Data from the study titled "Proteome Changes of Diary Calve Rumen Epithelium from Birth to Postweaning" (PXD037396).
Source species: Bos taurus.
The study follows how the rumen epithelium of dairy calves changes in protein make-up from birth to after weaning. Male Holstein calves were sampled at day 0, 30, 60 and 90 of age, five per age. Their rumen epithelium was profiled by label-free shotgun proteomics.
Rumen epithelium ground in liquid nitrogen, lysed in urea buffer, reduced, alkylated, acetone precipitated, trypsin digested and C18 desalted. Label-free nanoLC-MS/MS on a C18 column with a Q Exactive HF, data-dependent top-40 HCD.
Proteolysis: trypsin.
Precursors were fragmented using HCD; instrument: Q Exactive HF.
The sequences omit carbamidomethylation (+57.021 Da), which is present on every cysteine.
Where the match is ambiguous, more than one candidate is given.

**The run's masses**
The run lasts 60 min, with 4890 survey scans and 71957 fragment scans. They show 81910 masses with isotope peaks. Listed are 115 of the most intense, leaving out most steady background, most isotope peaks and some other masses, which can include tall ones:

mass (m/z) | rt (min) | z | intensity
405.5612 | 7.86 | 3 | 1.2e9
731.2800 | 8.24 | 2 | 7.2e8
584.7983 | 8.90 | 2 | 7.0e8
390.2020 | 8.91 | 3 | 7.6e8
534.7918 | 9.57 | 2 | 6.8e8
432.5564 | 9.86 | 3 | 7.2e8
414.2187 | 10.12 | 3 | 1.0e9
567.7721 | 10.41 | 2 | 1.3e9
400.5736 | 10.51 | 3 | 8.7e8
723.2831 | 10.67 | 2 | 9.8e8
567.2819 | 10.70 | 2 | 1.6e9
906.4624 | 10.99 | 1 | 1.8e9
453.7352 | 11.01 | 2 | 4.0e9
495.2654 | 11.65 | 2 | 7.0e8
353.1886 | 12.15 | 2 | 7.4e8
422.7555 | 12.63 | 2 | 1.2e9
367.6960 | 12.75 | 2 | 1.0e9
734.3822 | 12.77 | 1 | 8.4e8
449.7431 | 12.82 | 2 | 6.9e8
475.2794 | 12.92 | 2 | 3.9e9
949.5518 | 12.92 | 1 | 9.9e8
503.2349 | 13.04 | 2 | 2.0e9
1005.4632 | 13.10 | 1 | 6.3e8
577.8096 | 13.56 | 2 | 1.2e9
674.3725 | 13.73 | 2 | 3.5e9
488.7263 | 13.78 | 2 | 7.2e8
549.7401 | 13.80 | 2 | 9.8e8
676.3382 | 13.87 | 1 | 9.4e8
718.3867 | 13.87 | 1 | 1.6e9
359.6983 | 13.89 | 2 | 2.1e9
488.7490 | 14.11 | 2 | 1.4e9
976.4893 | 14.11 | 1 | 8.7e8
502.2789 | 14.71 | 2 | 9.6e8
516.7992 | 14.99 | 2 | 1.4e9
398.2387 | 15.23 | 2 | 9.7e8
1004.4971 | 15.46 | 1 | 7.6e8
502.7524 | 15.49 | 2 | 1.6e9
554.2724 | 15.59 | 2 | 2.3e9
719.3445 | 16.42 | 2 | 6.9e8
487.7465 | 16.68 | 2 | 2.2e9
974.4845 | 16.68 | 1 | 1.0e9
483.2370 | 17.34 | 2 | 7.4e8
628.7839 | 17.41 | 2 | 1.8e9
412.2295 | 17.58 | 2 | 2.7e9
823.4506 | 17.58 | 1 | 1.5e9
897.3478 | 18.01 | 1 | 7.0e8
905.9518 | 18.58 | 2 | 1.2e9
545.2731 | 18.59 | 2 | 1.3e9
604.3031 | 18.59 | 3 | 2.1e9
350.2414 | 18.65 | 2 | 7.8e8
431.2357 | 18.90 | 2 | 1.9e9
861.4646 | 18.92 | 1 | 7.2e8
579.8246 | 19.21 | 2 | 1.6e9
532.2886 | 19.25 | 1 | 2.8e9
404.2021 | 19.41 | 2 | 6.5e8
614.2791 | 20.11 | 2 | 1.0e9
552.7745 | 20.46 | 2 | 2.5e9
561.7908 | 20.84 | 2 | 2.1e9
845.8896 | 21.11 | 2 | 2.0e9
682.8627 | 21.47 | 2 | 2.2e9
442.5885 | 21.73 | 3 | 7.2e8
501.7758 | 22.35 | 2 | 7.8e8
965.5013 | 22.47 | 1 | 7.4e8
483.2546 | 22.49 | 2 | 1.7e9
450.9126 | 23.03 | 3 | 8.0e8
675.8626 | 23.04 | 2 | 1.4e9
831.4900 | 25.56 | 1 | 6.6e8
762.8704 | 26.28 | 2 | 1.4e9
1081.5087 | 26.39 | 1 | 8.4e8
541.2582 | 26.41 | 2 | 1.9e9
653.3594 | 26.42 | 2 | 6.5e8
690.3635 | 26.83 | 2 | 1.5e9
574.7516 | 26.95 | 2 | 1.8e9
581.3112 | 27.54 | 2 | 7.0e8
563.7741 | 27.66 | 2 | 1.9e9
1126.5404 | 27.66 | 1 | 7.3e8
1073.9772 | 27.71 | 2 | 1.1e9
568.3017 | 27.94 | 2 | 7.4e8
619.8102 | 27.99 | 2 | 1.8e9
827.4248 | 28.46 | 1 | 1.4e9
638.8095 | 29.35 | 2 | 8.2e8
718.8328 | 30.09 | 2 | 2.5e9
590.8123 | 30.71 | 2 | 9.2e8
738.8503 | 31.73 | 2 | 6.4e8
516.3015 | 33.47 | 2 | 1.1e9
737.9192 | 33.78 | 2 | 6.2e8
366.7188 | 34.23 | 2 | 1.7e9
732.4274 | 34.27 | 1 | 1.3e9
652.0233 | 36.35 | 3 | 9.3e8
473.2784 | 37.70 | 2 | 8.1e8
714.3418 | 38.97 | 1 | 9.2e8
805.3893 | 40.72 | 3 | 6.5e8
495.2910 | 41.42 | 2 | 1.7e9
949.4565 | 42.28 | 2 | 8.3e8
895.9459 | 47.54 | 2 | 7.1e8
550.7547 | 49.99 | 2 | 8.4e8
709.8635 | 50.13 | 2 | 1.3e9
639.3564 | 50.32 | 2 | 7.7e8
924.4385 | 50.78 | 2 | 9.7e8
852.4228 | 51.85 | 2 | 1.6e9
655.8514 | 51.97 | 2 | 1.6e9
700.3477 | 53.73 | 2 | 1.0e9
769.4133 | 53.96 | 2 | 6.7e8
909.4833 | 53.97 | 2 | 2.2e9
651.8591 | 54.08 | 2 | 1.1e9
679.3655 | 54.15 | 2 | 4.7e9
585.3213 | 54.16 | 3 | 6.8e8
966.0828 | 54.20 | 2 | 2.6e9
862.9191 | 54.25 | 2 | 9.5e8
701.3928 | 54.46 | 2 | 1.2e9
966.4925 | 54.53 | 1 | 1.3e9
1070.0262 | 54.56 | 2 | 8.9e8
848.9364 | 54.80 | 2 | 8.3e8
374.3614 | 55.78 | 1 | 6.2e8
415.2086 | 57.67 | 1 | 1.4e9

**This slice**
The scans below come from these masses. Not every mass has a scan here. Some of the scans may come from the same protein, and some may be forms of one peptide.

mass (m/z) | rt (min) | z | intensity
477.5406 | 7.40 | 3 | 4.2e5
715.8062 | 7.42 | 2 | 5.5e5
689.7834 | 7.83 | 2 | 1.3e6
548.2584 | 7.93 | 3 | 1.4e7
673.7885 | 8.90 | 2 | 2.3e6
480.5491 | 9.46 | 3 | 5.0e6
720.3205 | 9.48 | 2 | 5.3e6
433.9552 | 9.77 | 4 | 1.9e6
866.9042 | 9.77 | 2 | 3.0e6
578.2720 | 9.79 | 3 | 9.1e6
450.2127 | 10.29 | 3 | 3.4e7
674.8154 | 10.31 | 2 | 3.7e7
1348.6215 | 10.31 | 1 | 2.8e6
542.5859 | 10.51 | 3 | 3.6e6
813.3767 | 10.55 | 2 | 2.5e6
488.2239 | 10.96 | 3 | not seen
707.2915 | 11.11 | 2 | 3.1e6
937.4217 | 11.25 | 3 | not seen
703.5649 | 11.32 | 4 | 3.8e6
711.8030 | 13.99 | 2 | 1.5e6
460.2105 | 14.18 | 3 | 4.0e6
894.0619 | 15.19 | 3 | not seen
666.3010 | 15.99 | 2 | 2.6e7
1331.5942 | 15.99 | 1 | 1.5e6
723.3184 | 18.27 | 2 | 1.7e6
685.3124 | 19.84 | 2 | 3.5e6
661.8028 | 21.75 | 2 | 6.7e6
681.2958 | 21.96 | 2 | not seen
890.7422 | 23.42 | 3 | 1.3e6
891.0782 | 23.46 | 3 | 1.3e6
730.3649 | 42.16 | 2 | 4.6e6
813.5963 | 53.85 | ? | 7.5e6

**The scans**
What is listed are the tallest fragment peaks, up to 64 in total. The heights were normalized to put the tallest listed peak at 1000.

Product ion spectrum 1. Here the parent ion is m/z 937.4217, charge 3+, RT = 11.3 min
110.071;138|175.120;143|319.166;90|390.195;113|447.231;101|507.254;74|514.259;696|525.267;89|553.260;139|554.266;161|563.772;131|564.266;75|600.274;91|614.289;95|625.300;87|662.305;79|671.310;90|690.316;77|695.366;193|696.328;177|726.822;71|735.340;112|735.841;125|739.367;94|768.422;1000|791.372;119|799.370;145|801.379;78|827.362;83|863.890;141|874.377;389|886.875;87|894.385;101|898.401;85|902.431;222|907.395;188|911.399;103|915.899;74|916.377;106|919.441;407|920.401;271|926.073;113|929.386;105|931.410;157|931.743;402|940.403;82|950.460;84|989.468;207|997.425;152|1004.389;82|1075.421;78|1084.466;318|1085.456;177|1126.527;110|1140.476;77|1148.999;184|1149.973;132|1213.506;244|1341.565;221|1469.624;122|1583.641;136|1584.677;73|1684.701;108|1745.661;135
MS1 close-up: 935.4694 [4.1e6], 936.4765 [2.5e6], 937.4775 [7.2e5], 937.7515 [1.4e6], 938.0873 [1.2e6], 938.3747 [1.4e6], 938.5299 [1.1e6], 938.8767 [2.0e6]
First choice: LREDPQYSHTNQQESGSYNEQSGR
Chance of being right: 0.99
Protein: Repetin (RPTN, A0A3Q1M4I0)
Peak assignments: 110.071: immonium H; 175.120: y1; 447.231: y4; 514.259: b4; 563.772: b9(2+); 614.289: b10(2+); 662.305: b11-18(2+); 671.310: b11(2+); 690.316: y6; 726.822: b12-17(2+); 735.340: b12(2+); 735.841: b12(2+) iso1; 739.367: b6; 799.370: b13(2+); 863.890: b14(2+); 898.401: b15-18(2+); 902.431: b7; 907.395: b15(2+); 911.399: y16(2+); 931.410: precursor-18(3+); 931.743: precursor-17(3+); 940.403: y8; 989.468: b8; 997.425: y9; 1084.466: y10; 1126.527: b9; 1140.476: y20-17(2+); 1148.999: y20(2+); 1213.506: y11; 1341.565: y12; 1469.624: y13; 1684.701: y15

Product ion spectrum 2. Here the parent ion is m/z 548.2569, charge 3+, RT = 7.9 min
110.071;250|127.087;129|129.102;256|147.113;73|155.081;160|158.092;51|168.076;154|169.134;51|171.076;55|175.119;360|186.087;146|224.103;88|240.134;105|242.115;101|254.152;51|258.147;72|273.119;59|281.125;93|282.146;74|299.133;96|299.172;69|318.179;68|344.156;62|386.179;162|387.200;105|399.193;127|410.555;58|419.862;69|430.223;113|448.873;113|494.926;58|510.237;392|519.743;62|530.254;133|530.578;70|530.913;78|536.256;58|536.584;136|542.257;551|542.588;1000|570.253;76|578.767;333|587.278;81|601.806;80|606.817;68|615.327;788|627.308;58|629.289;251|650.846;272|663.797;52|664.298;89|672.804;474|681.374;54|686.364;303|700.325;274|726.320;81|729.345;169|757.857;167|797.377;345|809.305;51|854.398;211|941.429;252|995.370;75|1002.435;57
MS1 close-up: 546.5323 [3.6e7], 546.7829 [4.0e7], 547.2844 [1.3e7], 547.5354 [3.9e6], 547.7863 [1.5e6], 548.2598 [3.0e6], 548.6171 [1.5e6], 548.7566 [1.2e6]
First choice: QGLSTHCSQTRPDR
Chance of being right: 0.90
Protein: Repetin (RPTN, A0A3Q1M4I0)
Peak assignments: 110.071: immonium H; 158.092: a2; 168.076: b2-18; 175.119: y1; 186.087: b2; 240.134: GLS-18 internal; 258.147: GLS internal; 273.119: y2-17; 282.146: b3-17; 299.172: b3; 387.200: y3; 430.223: y7(2+); 448.873: y11(3+); 510.237: y8(2+); 542.257: precursor-18(3+); 542.588: precursor-17(3+); 570.253: y9-17(2+); 578.767: y9(2+); 629.289: y10(2+); 663.797: y11-18(2+); 664.298: y11-17(2+); 672.804: y11(2+); 726.320: b13-17(2+); 729.345: y12(2+); 757.857: y13(2+); 1002.435: y8-17

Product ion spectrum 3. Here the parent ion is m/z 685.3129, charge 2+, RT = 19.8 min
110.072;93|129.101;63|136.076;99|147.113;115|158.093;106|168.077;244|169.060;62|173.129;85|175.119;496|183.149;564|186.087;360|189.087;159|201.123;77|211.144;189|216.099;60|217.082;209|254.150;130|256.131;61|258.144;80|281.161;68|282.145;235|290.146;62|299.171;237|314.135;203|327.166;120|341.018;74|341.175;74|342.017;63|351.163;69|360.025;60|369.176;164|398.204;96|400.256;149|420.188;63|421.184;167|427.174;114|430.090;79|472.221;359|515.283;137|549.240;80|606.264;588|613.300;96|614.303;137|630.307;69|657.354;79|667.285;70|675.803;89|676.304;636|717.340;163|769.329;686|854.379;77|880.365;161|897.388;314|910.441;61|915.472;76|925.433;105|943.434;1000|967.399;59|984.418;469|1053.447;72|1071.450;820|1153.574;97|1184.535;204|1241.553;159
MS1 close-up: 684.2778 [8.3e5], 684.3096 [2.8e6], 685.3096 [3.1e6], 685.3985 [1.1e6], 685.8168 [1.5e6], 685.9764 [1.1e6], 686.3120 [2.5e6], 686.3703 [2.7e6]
First choice: QGLSSQYGQMDR
Chance of being right: 0.99
Protein: Repetin (RPTN, A0A3Q1M4I0)
Peak assignments: 136.076: immonium Y; 158.093: a2; 168.077: b2-18; 169.060: b2-17; 173.129: LS-28 internal; 175.119: y1; 186.087: b2; 201.123: LS internal; 216.099: SQ internal; 258.144: GLS internal; 281.161: b3-18; 282.145: b3-17; 290.146: y2; 299.171: b3; 369.176: b4-17; 421.184: y3; 549.240: y4; 606.264: y5; 676.304: precursor-18(2+); 769.329: y6; 880.365: y7-17; 897.388: y7; 967.399: y8-17; 984.418: y8; 1053.447: y9-18; 1071.450: y9; 1184.535: y10; 1241.553: y11

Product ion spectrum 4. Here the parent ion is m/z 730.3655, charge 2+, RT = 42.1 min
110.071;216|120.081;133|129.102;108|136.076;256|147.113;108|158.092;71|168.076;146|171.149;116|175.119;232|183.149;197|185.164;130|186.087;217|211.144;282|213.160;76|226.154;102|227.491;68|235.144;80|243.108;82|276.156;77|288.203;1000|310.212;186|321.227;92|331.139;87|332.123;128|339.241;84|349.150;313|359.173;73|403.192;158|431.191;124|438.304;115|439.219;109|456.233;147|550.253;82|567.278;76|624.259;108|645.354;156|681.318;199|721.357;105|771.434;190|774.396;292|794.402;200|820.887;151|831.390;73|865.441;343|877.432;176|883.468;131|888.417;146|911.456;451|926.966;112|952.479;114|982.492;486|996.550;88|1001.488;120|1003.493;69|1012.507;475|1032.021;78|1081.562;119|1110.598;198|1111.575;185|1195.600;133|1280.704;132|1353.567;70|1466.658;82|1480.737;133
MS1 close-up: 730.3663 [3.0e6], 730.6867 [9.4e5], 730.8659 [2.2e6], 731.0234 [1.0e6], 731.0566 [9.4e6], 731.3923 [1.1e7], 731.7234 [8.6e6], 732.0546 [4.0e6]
First choice: QGYVFALNQYEK
Chance of being right: 0.99
Protein: Repetin (RPTN, A0A3Q1M4I0)
Peak assignments: 120.081: immonium F; 129.102: y1-18; 136.076: immonium Y; 147.113: y1; 158.092: a2; 168.076: b2-18; 186.087: b2; 276.156: y2; 331.139: b3-18; 332.123: b3-17; 349.150: b3; 431.191: b4-17; 439.219: y3; 550.253: y4-17; 567.278: y4; 681.318: y5; 721.357: precursor-18(2+); 794.402: y6; 865.441: y7; 1003.493: b9-18; 1012.507: y8; 1111.575: y9
Apparently also in the isolation window: KPLVLCGDLNVAHEEIDLR (3+, m/z 731.06): 175.119: y1; 226.154: b2; 288.203: y2; 339.241: b3; 438.304: b4; 645.354: y5; 774.396: y6; 883.468: b8; 911.456: y7; 982.492: y8; 996.550: b9; 1081.562: y9; 1110.598: b10; 1195.600: y10; 1280.704: b12; 1480.737: y13

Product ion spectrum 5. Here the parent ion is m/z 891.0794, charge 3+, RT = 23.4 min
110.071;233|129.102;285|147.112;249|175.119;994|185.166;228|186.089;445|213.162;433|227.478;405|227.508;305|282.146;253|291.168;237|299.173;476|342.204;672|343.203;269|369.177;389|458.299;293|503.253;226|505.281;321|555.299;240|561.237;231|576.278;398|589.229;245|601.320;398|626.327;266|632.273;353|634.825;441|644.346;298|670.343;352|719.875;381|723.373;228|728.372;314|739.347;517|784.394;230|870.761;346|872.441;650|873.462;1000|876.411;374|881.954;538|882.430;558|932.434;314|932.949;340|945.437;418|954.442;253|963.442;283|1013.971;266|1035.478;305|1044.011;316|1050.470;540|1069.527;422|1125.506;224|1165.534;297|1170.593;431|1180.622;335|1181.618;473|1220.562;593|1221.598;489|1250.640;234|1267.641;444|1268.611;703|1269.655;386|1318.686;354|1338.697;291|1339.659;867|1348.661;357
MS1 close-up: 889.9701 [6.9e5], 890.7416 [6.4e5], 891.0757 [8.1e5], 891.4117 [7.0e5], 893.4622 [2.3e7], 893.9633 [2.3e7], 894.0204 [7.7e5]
First choice: QGLSSQYGQTDRQ(+0.98)GLSSHYGQTDR with an M+1 precursor
Chance of being right: 0.45
Lower-ranked matches: QGLSSQYGQ(+0.98)TDRQGLSSHYGQTDR with an M+1 precursor, 0.30; QGLSSQYGQTDRQGLSSHYGQTDR with an M+2 precursor, 0.10
The 1 Da shift has two readings: isotope or deamidation.
Protein: Repetin (RPTN, A0A3Q1M4I0)
Peak assignments, assuming the first: 110.071: immonium H; 175.119: y1; 186.089: b2; 282.146: b3-17; 299.173: b3; 369.177: b4-17; 576.278: y5; 739.347: y6; 876.411: y7; 932.434: b9-17; 945.437: y17-17(2+); 963.442: y8; 1035.478: y18(2+); 1050.470: b10; 1165.534: b11; 1220.562: y11

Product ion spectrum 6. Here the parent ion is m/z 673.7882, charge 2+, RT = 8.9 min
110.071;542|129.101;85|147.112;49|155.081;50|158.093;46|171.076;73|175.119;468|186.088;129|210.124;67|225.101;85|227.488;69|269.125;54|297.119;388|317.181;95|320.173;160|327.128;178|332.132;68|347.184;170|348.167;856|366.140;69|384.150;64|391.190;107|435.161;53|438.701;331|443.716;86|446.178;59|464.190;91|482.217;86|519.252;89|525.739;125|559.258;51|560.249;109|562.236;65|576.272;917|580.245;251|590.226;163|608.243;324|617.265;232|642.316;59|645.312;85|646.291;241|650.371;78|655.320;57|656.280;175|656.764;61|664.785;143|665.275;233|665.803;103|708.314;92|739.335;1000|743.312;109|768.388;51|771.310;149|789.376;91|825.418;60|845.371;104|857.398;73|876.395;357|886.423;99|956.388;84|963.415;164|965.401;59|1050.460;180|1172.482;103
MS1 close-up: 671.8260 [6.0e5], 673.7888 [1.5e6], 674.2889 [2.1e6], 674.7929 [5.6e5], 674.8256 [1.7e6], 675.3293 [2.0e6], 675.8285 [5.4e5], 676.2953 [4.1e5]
First choice: (-17.03)-QGQSSHYGQTDR
Chance of being right: 0.99
Protein: Repetin (RPTN, A0A3Q1M4I0)
Peak assignments: 110.071: immonium H; 158.093: y1-17; 175.119: y1; 186.088: GQ internal; 269.125: a3; 297.119: b3; 366.140: b4-18; 384.150: b4; 391.190: y3; 438.701: y7(2+); 482.217: y8(2+); 519.252: y4; 525.739: y9(2+); 576.272: y5; 580.245: a6; 590.226: b6-18; 608.243: b6; 664.785: precursor-18(2+); 665.275: precursor-17(2+); 739.335: y6; 743.312: a7; 771.310: b7; 876.395: y7; 956.388: b9; 1050.460: y9

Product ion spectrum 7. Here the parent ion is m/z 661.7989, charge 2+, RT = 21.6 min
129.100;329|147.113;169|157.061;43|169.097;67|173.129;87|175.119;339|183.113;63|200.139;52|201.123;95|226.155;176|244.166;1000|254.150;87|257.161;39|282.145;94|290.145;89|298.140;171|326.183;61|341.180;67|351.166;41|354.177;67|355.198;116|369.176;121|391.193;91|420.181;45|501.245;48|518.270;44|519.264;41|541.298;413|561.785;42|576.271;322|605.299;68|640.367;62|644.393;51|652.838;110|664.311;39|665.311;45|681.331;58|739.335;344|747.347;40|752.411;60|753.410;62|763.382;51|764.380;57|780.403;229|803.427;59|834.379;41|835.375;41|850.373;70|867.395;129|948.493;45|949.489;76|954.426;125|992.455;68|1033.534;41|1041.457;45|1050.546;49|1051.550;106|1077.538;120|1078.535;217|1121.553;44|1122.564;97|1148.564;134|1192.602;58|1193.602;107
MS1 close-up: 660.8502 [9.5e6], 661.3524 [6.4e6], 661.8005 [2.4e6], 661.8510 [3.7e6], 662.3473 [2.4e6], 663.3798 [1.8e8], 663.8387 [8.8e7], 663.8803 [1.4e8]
First choice: (-17.03)-QGLSSQYGQTDR
Chance of being right: 0.99
Protein: Repetin (RPTN, A0A3Q1M4I0)
Peak assignments: 175.119: y1; 254.150: a3; 282.145: b3; 290.145: y2; 341.180: a4; 351.166: b4-18; 369.176: b4; 391.193: y3; 501.245: y4-18; 576.271: y5; 739.335: y6; 850.373: y7-17; 867.395: y7; 954.426: y8; 1041.457: y9

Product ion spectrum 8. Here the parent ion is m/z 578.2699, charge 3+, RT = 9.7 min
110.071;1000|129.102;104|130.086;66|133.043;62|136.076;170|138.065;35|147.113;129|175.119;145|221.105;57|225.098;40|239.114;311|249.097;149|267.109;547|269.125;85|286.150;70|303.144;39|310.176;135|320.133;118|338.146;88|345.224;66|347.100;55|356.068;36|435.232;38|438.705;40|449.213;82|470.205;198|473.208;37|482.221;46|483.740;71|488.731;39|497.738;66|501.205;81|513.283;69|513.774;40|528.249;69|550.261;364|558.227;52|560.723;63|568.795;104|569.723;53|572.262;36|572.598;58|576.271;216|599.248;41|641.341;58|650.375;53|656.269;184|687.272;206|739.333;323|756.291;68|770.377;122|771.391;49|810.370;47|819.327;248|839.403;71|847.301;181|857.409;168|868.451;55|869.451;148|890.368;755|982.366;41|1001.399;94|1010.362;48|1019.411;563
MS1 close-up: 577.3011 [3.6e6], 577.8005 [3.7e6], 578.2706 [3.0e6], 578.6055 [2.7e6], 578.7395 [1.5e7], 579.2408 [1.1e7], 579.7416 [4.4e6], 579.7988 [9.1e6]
First choice: NRQELESHYGQTDR
Chance of being right: 0.99
Protein: Repetin (RPTN, A0A3Q1M4I0)
Peak assignments: 110.071: immonium H; 136.076: immonium Y; 175.119: y1; 438.705: y7(2+); 473.208: y8-18(2+); 482.221: y8(2+); 488.731: b8-18(2+); 497.738: b8(2+); 528.249: b4; 572.262: precursor-18(3+); 572.598: precursor-17(3+); 576.271: y5; 641.341: b5; 739.333: y6; 770.377: b6; 839.403: b7-18; 857.409: b7
Apparently also in the isolation window: HEAYGECYK (2+, m/z 578.74): 147.113: y1; 267.109: b2; 310.176: y2; 338.146: b3; 470.205: y3; 501.205: b4; 558.227: b5; 599.248: y4; 656.269: y5; 687.272: b6; 819.327: y6; 847.301: b7; 890.368: y7; 1010.362: b8; 1019.411: y8

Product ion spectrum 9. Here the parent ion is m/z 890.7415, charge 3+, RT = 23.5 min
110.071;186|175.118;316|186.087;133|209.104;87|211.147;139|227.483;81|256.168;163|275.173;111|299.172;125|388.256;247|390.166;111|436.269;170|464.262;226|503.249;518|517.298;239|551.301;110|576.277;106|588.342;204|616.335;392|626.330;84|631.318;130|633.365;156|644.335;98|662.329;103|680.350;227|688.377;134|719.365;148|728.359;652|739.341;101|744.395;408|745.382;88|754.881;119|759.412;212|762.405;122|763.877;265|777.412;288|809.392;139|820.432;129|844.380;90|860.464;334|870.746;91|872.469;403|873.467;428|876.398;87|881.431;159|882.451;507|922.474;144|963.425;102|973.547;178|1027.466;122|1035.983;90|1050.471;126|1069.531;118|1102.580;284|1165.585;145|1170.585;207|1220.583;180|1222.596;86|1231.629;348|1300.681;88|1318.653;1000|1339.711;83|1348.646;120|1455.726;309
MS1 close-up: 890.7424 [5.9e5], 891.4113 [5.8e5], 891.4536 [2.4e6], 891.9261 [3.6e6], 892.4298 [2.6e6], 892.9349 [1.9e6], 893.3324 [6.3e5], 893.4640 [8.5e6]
First choice: QGLSSQYGQTDR(+0.98)QGLSSHYGQTDR
Chance of being right: 0.30
Lower-ranked matches: something unlisted, 0.70
Protein: Repetin (RPTN, A0A3Q1M4I0), if the peptide is right
Peak assignments: 110.071: immonium H; 175.118: y1; 186.087: b2; 299.172: b3; 576.277: y5; 739.341: y6; 876.398: y7; 963.425: y8; 1050.471: b10; 1220.583: y11; 1348.646: y12

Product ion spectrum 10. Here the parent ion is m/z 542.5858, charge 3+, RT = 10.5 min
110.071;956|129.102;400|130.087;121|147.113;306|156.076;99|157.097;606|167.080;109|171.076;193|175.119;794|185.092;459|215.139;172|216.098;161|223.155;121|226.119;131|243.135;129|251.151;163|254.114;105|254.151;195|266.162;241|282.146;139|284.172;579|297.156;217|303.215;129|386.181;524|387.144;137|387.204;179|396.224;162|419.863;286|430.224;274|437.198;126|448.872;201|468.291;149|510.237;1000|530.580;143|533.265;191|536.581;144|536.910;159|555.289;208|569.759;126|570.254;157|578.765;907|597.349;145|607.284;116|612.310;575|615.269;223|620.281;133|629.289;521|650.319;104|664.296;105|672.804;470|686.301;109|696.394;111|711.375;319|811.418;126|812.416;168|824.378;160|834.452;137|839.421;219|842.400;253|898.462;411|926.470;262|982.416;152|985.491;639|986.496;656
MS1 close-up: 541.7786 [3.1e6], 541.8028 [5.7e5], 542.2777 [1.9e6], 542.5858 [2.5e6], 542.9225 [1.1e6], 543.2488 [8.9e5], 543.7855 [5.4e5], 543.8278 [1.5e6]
Relative to scan 2, this peptide measures about 17.01 Da lighter. Shared peaks include that scan's y1, y3, y7(2+), y8(2+), y9(2+), y10(2+), y11(2+) and y11(3+).
First choice: (-17.03)-QGLSTHCSQTRPDR
Chance of being right: 0.99
Protein: Repetin (RPTN, A0A3Q1M4I0)
Peak assignments: 110.071: immonium H; 175.119: y1; 254.151: a3; 282.146: b3; 387.204: y3; 430.224: y7(2+); 448.872: y11(3+); 510.237: y8(2+); 536.581: precursor-18(3+); 536.910: precursor-17(3+); 569.759: y9-18(2+); 570.254: y9-17(2+); 578.765: y9(2+); 607.284: b6; 620.281: b11(2+); 629.289: y10(2+); 664.296: y11-17(2+); 672.804: y11(2+); 842.400: y7-17; 982.416: b9

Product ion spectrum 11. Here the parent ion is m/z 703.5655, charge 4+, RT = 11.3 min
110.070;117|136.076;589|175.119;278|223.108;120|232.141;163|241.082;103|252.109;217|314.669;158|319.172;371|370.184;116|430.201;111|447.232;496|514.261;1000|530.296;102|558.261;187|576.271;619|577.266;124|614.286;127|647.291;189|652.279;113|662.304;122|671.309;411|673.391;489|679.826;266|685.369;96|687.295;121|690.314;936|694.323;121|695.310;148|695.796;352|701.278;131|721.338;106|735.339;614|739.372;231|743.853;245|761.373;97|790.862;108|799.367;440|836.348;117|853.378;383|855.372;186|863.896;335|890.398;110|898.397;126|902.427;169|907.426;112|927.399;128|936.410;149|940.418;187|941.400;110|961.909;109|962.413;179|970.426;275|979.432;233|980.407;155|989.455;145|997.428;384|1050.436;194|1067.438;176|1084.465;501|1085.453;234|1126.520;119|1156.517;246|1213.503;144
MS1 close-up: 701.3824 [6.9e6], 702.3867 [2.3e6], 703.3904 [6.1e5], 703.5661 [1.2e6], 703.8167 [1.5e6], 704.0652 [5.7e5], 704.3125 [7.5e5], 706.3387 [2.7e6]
First choice: LREDPQYSHTNQQESGSYNEQSGR with an M+1 precursor
Chance of being right: 0.99
Protein: Repetin (RPTN, A0A3Q1M4I0)
Peak assignments: 110.070: immonium H; 136.076: immonium Y; 175.119: y1; 232.141: y2; 319.172: y3; 370.184: b6(2+); 430.201: y4-17; 447.232: y4; 514.261: b4; 558.261: y5-18; 576.271: y5; 614.286: b10(2+); 662.304: b11-18(2+); 671.309: b11(2+); 690.314: y6; 735.339: b12(2+); 739.372: b6; 790.862: b13-17(2+); 799.367: b13(2+); 836.348: y7-17; 853.378: y7; 855.372: b14-17(2+); 863.896: b14(2+); 898.397: b15-18(2+); 902.427: b7; 927.399: b16-17(2+); 940.418: y8; 970.426: b17-18(2+); 979.432: b17(2+); 980.407: y9-17; 989.455: b8; 997.428: y9; 1067.438: y10-17; 1084.465: y10; 1126.520: b9; 1213.503: y11

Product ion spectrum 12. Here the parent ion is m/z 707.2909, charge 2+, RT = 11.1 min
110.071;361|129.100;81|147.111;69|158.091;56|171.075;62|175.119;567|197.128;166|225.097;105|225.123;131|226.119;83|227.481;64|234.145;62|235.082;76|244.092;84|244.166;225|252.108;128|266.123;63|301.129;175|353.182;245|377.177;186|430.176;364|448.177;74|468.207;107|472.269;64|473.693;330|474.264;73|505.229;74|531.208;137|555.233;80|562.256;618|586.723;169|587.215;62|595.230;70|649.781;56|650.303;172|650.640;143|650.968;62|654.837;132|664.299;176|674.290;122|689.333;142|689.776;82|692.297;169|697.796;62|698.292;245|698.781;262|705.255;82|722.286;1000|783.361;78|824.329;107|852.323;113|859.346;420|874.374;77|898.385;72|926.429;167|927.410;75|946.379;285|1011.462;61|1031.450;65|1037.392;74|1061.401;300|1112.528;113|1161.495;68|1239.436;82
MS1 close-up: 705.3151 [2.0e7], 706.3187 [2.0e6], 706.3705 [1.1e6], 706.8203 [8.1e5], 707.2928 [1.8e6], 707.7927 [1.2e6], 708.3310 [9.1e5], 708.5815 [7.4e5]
First choice: (-17.03)-QLQDSHCGQSDR
Chance of being right: 0.99
Protein: Repetin (RPTN, A0A3Q1M4I0)
Peak assignments: 110.071: immonium H; 158.091: y1-17; 175.119: y1; 197.128: a2; 225.097: SH internal; 225.123: b2; 244.092: QD internal; 353.182: b3; 377.177: y3; 430.176: y7(2+); 468.207: b4; 473.693: y8(2+); 505.229: y4; 531.208: y9(2+); 555.233: b5; 562.256: y5; 586.723: y10-17(2+); 595.230: y10(2+); 664.299: a6; 674.290: b6-18; 692.297: b6; 698.292: precursor-18(2+); 698.781: precursor-17(2+); 705.255: y6-17; 722.286: y6; 824.329: a7; 852.323: b7; 859.346: y7; 946.379: y8; 1037.392: b9; 1061.401: y9

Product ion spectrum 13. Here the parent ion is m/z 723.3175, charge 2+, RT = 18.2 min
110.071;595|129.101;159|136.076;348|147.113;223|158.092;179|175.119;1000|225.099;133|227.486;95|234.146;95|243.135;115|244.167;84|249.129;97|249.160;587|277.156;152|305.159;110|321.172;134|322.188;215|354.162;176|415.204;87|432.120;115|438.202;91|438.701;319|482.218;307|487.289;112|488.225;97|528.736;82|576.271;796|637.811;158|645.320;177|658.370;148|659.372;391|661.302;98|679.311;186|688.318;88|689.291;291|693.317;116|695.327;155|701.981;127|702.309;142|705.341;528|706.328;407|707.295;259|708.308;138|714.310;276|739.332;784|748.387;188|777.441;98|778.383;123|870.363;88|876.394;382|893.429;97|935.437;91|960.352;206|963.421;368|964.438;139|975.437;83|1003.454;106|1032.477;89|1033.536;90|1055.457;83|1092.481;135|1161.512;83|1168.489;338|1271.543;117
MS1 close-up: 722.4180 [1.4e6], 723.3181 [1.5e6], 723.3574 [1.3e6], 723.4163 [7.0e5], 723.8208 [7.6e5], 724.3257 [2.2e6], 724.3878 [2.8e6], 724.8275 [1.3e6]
Against scan 8, the neutral mass is about 287.17 Da lighter. Shared peaks include scan 8's y1, y5, y6, y7(2+) and y8(2+).
First choice: (-17.03)-QELESHYGQTDR
Chance of being right: 0.99
Protein: Repetin (RPTN, A0A3Q1M4I0)
Peak assignments: 110.071: immonium H; 136.076: immonium Y; 158.092: y1-17; 175.119: y1; 225.099: SH internal; 243.135: EL internal; 354.162: b3; 438.701: y7(2+); 482.218: y8(2+); 576.271: y5; 689.291: b6-18; 707.295: b6; 714.310: precursor-18(2+); 739.332: y6; 870.363: b7; 876.394: y7; 963.421: y8; 1055.457: b9; 1092.481: y9; 1271.543: b11

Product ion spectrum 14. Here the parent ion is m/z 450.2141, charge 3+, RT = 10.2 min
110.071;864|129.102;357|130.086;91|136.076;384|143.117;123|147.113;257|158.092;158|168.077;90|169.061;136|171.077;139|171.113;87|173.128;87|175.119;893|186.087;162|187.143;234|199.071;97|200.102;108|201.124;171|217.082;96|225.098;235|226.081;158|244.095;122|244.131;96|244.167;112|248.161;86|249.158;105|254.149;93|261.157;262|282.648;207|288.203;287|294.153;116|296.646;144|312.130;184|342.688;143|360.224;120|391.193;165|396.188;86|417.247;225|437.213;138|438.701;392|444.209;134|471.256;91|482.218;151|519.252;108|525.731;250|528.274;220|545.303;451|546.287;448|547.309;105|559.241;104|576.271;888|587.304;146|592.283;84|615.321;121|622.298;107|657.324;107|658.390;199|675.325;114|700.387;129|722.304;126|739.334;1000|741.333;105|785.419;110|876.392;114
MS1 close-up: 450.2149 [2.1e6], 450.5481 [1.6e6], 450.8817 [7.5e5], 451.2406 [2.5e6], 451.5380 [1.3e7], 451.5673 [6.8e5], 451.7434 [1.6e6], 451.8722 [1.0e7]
First choice: QGLSSHYGQTDR
Chance of being right: 0.99
Protein: Repetin (RPTN, A0A3Q1M4I0)
Peak assignments: 110.071: immonium H; 136.076: immonium Y; 143.117: GL-28 internal; 158.092: a2; 168.077: b2-18; 169.061: b2-17; 171.113: GL internal; 173.128: LS-28 internal; 175.119: y1; 186.087: b2; 199.071: TD-18 internal; 201.124: LS internal; 217.082: TD internal; 225.098: SH internal; 296.646: b6-18(2+); 312.130: SSH internal; 391.193: y3; 438.701: y7(2+); 444.209: precursor-18(3+); 482.218: y8(2+); 519.252: y4; 525.731: y9(2+); 559.241: y5-17; 576.271: y5; 592.283: b6-18; 722.304: y6-17; 739.334: y6; 876.392: y7

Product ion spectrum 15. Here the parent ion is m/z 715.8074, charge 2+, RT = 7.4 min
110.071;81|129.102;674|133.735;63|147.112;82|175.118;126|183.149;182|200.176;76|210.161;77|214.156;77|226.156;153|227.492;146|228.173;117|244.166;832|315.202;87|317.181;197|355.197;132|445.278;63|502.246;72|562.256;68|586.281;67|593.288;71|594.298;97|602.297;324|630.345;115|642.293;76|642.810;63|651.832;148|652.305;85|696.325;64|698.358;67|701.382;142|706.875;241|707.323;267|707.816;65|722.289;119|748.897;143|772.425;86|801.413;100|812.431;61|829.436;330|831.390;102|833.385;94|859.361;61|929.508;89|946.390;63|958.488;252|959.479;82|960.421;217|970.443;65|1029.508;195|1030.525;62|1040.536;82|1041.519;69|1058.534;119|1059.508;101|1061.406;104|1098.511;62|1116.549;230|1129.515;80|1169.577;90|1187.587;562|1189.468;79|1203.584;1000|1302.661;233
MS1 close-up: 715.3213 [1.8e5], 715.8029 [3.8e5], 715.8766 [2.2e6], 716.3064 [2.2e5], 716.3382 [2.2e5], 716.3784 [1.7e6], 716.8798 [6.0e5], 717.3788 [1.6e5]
Relative to scan 12, this peptide measures about 17.03 Da heavier. The peaks in common include scan 12's y1, y5, y6, y7, y8 and y9.
First choice: QLQDSHCGQSDR
Chance of being right: 0.90
Protein: Repetin (RPTN, A0A3Q1M4I0)
Peak assignments: 110.071: immonium H; 175.118: y1; 214.156: a2; 562.256: y5; 722.289: y6; 859.361: y7; 946.390: y8; 1061.406: y9; 1189.468: y10

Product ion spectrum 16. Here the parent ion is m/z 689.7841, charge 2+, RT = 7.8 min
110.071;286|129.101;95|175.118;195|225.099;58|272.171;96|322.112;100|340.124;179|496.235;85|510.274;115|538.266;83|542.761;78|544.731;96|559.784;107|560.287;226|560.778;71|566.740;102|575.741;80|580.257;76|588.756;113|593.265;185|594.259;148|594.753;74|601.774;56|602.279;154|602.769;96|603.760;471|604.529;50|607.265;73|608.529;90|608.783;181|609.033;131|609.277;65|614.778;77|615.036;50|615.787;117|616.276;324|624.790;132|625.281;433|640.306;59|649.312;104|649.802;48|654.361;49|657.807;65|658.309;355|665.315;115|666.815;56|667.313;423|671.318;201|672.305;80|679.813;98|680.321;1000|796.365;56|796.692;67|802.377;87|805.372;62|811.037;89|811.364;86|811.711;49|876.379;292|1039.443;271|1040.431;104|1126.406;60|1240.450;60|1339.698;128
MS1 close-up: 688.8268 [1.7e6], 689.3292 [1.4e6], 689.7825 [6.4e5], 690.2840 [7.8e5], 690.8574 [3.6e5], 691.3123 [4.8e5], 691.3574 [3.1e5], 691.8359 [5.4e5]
First choice: DSHYGQSEGQDR
Chance of being right: 0.90
Protein: Repetin (RPTN, A0A3Q1M4I0)
Peak assignments: 110.071: immonium H; 175.118: y1; 322.112: b3-18; 340.124: b3; 588.756: y10(2+); 876.379: y8; 1039.443: y9

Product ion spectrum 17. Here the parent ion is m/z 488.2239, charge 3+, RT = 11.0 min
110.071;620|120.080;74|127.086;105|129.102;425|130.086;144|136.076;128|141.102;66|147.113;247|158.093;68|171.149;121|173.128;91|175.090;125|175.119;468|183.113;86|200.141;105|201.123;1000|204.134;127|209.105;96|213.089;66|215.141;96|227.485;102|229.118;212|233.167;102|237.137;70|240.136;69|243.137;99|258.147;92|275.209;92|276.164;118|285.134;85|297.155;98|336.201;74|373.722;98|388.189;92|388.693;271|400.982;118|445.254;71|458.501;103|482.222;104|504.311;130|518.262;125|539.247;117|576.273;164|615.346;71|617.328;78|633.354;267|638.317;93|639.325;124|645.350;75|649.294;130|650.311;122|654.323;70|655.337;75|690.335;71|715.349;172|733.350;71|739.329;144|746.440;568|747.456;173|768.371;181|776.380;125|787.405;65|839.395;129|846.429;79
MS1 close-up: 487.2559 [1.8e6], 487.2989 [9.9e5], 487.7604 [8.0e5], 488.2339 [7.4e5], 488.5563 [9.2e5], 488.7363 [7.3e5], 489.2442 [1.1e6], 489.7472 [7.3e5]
Against scan 13, the neutral mass is about 17.03 Da heavier. The peaks in common include that scan's y1, y5, y6 and y8(2+).
First choice: QELESHYGQTDR
Chance of being right: 0.90
Protein: Repetin (RPTN, A0A3Q1M4I0)
Peak assignments: 110.071: immonium H; 136.076: immonium Y; 158.093: y1-17; 175.119: y1; 482.222: y8(2+); 576.273: y5; 739.329: y6

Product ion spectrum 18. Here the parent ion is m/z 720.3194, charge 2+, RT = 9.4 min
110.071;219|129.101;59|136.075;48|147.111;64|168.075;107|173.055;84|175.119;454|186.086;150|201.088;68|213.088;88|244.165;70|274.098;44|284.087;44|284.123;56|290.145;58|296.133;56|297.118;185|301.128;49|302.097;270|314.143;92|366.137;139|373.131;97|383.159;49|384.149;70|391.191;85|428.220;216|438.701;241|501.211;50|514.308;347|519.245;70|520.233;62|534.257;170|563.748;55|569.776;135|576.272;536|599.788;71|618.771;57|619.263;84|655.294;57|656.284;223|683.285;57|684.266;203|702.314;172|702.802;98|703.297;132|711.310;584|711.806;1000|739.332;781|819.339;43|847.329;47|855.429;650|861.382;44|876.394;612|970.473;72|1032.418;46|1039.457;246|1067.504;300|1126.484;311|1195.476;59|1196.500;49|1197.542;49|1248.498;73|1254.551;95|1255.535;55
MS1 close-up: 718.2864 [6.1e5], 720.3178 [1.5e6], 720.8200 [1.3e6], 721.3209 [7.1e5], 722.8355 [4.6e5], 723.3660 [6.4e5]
First choice: QGQSYHYGQTDR
Chance of being right: 0.99
Protein: Repetin (RPTN, A0A3Q1M4I0)
Peak assignments: 110.071: immonium H; 136.075: immonium Y; 168.075: b2-18; 175.119: y1; 186.086: b2; 290.145: y2; 296.133: b3-18; 297.118: b3-17; 301.128: YH internal; 314.143: b3; 384.149: b4-17; 391.191: y3; 438.701: y7(2+); 519.245: y4; 520.233: y8(2+); 563.748: y9(2+); 576.272: y5; 618.771: y10-18(2+); 619.263: y10-17(2+); 656.284: y11(2+); 683.285: b6-18; 684.266: b6-17; 711.310: precursor-18(2+); 711.806: precursor-17(2+); 739.332: y6; 847.329: b7-17; 876.394: y7; 1032.418: b9-17; 1039.457: y8; 1126.484: y9; 1248.498: b11-17; 1254.551: y10

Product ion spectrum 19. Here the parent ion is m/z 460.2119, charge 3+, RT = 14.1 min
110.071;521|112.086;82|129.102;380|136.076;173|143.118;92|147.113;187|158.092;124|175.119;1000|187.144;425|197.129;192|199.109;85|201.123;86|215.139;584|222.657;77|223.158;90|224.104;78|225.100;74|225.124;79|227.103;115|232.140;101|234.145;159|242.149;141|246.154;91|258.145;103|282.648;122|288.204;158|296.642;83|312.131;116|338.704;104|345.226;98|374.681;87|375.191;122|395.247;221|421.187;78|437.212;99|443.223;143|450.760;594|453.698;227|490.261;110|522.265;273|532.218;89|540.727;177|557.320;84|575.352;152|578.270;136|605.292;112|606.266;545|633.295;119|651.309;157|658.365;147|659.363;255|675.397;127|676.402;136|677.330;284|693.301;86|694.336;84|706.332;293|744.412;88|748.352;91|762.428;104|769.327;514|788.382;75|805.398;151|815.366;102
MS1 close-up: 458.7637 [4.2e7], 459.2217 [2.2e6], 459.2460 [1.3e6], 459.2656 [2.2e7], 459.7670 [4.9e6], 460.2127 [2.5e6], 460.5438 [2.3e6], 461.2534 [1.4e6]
First choice: QGLSSHYGQMDR
Chance of being right: 0.98
Protein: Repetin (RPTN, A0A3Q1M4I0)
Peak assignments: 110.071: immonium H; 112.086: immonium R-17; 136.076: immonium Y; 158.092: a2; 175.119: y1; 258.145: GLS internal; 296.642: b6-18(2+); 312.131: SSH internal; 421.187: y3; 453.698: y7(2+); 532.218: y4-17; 540.727: y9(2+); 606.266: y5; 769.327: y6

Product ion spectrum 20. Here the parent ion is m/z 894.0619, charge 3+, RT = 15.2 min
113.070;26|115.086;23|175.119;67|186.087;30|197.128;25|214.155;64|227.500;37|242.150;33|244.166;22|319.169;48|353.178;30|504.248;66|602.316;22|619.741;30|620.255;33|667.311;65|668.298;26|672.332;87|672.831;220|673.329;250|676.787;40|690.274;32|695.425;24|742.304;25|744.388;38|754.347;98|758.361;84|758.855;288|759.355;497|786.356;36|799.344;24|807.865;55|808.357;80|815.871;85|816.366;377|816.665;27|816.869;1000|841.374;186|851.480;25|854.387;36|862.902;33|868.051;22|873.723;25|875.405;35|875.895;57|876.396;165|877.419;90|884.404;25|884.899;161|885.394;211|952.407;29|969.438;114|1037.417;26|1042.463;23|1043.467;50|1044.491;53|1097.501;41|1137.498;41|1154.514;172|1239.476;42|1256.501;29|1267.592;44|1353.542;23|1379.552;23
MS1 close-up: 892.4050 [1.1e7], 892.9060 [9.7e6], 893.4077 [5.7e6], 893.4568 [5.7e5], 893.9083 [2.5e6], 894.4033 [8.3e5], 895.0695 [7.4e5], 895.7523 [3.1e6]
First choice: QLQDSHCGQSDRLGQQSSYGQSGR with an M+1 precursor
Chance of being right: 0.70
Lower-ranked matches: QLQ(+0.98)DSHCGQSDRLGQQSSYGQSGR, 0.20; QLQDSHCGQ(+0.98)SDRLGQQSSYGQSGR, 0.05
The 1 Da shift has two readings: isotope or deamidation.
Protein: Repetin (RPTN, A0A3Q1M4I0)
Peak assignments, assuming the first: 175.119: y1; 214.155: a2; 242.150: b2; 319.169: y3; 353.178: b3-17; 504.248: y5; 619.741: b11-18(2+); 667.311: y6; 754.347: y7; 841.374: y8; 877.419: y16(2+); 952.407: y9-17; 969.438: y9; 1037.417: b9-17; 1097.501: y10; 1137.498: y11-17; 1154.514: y11; 1239.476: b11-17; 1256.501: b11; 1267.592: y12

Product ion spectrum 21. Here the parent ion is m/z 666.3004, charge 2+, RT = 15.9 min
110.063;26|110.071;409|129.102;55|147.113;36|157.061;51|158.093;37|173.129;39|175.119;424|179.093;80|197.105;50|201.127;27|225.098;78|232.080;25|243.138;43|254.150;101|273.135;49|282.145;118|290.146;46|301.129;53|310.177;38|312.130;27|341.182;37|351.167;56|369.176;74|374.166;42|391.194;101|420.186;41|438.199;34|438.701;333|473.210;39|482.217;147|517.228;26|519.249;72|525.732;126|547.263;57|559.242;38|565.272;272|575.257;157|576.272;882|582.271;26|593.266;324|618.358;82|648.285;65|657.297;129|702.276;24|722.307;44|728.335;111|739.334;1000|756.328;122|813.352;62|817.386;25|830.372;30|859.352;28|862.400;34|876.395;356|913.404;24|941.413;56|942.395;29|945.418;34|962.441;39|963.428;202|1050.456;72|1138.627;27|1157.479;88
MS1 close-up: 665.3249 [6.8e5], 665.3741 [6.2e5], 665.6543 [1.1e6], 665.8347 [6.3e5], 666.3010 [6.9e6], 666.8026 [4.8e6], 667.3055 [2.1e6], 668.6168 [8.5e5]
Compared with scan 14, this peptide measures about 17.03 Da lighter. Recurring here: scan 14's y3, y4, y5, y6, y7, y7(2+), y8(2+) and y9(2+).
First choice: (-17.03)-QGLSSHYGQTDR
Chance of being right: 0.99
Protein: Repetin (RPTN, A0A3Q1M4I0)
Peak assignments: 110.071: immonium H; 158.093: y1-17; 175.119: y1; 197.105: SH-28 internal; 225.098: SH internal; 254.150: a3; 273.135: HY-28 internal; 282.145: b3; 290.146: y2; 301.129: HY internal; 312.130: SSH internal; 341.182: a4; 351.167: b4-18; 369.176: b4; 374.166: y3-17; 391.194: y3; 438.199: b5-18; 438.701: y7(2+); 473.210: y8-18(2+); 482.217: y8(2+); 519.249: y4; 525.732: y9(2+); 559.242: y5-17; 565.272: a6; 575.257: b6-18; 576.272: y5; 582.271: y10(2+); 593.266: b6; 657.297: precursor-18(2+); 722.307: y6-17; 728.335: a7; 739.334: y6; 756.328: b7; 813.352: b8; 876.395: y7; 941.413: b9; 945.418: y8-18; 963.428: y8; 1050.456: y9; 1157.479: b11

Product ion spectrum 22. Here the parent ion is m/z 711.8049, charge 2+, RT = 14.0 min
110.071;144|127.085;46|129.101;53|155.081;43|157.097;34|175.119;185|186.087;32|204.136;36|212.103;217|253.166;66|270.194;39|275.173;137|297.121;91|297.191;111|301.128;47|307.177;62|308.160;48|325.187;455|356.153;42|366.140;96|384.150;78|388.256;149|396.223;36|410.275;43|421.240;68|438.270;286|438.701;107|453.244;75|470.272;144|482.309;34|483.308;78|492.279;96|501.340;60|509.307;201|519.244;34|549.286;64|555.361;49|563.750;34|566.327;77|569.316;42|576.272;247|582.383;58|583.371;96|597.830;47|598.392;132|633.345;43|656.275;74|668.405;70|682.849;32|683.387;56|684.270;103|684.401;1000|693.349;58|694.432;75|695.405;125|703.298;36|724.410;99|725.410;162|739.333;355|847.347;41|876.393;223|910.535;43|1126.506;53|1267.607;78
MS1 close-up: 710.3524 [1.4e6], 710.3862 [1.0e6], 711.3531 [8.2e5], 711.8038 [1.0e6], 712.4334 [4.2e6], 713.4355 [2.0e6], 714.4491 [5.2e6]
Against scan 18, the neutral mass is about 17.03 Da lighter. Recurring here: that scan's y1, y4, y5, y6, y7, y7(2+), y9 and y9(2+). Moved by the same mass: scan 18's b3 to 297.121.
First choice: (-17.03)-QGQSYHYGQTDR
Chance of being right: 0.99
Protein: Repetin (RPTN, A0A3Q1M4I0)
Peak assignments: 110.071: immonium H; 175.119: y1; 297.121: b3; 356.153: a4; 366.140: b4-18; 384.150: b4; 438.701: y7(2+); 519.244: y4; 563.750: y9(2+); 576.272: y5; 656.275: a6; 684.270: b6; 703.298: precursor-17(2+); 739.333: y6; 847.347: b7; 876.393: y7; 1126.506: y9

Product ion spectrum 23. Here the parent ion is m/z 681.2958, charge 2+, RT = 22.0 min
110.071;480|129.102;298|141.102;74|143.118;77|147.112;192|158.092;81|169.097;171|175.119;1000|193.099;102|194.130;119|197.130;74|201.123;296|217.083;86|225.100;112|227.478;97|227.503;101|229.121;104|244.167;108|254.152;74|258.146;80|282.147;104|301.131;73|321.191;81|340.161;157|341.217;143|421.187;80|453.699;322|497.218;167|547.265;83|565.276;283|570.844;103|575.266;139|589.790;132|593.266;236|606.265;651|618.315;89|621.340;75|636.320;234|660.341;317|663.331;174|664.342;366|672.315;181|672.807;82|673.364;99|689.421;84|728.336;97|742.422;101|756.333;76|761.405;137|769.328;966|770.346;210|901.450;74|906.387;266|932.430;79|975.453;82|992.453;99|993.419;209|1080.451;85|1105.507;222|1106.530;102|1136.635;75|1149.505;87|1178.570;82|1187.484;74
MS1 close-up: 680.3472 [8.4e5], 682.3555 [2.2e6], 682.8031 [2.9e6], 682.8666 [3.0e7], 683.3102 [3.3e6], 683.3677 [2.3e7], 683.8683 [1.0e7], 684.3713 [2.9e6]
Relative to scan 19, the neutral mass is about 17.04 Da lighter. Recurring here: that scan's y1, y3, y5, y6 and y7(2+).
First choice: (-17.03)-QGLSSHYGQMDR
Chance of being right: 0.99
Protein: Repetin (RPTN, A0A3Q1M4I0)
Peak assignments: 110.071: immonium H; 158.092: y1-17; 175.119: y1; 201.123: LS internal; 225.100: SH internal; 254.152: a3; 258.146: GLS internal; 282.147: b3; 301.131: HY internal; 421.187: y3; 453.699: y7(2+); 497.218: y8(2+); 565.276: a6; 575.266: b6-18; 593.266: b6; 606.265: y5; 728.336: a7; 756.333: b7; 769.328: y6; 906.387: y7; 993.419: y8; 1080.451: y9; 1187.484: b11

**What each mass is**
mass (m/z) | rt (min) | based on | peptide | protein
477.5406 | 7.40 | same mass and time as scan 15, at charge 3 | QLQDSHCGQSDR | RPTN
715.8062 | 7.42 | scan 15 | QLQDSHCGQSDR | RPTN
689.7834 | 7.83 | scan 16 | DSHYGQSEGQDR | RPTN
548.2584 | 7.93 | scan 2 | QGLSTHCSQTRPDR | RPTN
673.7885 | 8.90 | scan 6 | (-17.03)-QGQSSHYGQTDR | RPTN
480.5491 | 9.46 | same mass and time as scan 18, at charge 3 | QGQSYHYGQTDR | RPTN
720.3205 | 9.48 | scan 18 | QGQSYHYGQTDR | RPTN
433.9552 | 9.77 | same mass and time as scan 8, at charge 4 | NRQELESHYGQTDR | RPTN
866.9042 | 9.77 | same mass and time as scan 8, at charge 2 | NRQELESHYGQTDR | RPTN
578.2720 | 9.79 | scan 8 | NRQELESHYGQTDR | RPTN
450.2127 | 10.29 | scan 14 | QGLSSHYGQTDR | RPTN
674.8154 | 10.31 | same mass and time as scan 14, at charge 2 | QGLSSHYGQTDR | RPTN
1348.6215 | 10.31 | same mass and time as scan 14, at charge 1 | QGLSSHYGQTDR | RPTN
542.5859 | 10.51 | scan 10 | (-17.03)-QGLSTHCSQTRPDR | RPTN
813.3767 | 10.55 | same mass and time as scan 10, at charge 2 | (-17.03)-QGLSTHCSQTRPDR | RPTN
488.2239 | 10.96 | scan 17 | QELESHYGQTDR | RPTN
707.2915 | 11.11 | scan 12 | (-17.03)-QLQDSHCGQSDR | RPTN
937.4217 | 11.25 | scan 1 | LREDPQYSHTNQQESGSYNEQSGR | RPTN
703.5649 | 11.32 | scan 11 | LREDPQYSHTNQQESGSYNEQSGR with an M+1 precursor | RPTN
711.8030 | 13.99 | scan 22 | (-17.03)-QGQSYHYGQTDR | RPTN
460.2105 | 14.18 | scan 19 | QGLSSHYGQMDR | RPTN
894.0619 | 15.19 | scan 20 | QLQDSHCGQSDRLGQQSSYGQSGR with an M+1 precursor (uncertain) | RPTN
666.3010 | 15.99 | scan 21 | (-17.03)-QGLSSHYGQTDR | RPTN
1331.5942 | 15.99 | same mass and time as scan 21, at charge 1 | (-17.03)-QGLSSHYGQTDR | RPTN
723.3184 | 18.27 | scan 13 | (-17.03)-QELESHYGQTDR | RPTN
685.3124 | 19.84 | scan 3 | QGLSSQYGQMDR | RPTN
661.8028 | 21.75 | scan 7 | (-17.03)-QGLSSQYGQTDR | RPTN
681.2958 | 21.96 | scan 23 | (-17.03)-QGLSSHYGQMDR | RPTN
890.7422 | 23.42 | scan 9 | QGLSSQYGQTDR(+0.98)QGLSSHYGQTDR (only a guess) | RPTN, if the peptide is right
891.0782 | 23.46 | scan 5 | QGLSSQYGQTDRQ(+0.98)GLSSHYGQTDR with an M+1 precursor (uncertain) | RPTN
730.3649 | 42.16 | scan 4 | QGYVFALNQYEK | RPTN
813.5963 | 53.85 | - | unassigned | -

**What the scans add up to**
- Scans 1, 2, 3, 4, 5, 6, 7, 8, 10, 11, 12, 13, 14, 15, 16, 17, 18, 19, 20, 21, 22 and 23: 15 peptides of Repetin (RPTN, A0A3Q1M4I0). These scans cover residues 167-178, 210-269, 280-355, 368-379 and 392-403 of its 1236 residues. Scan 9 may belong here too.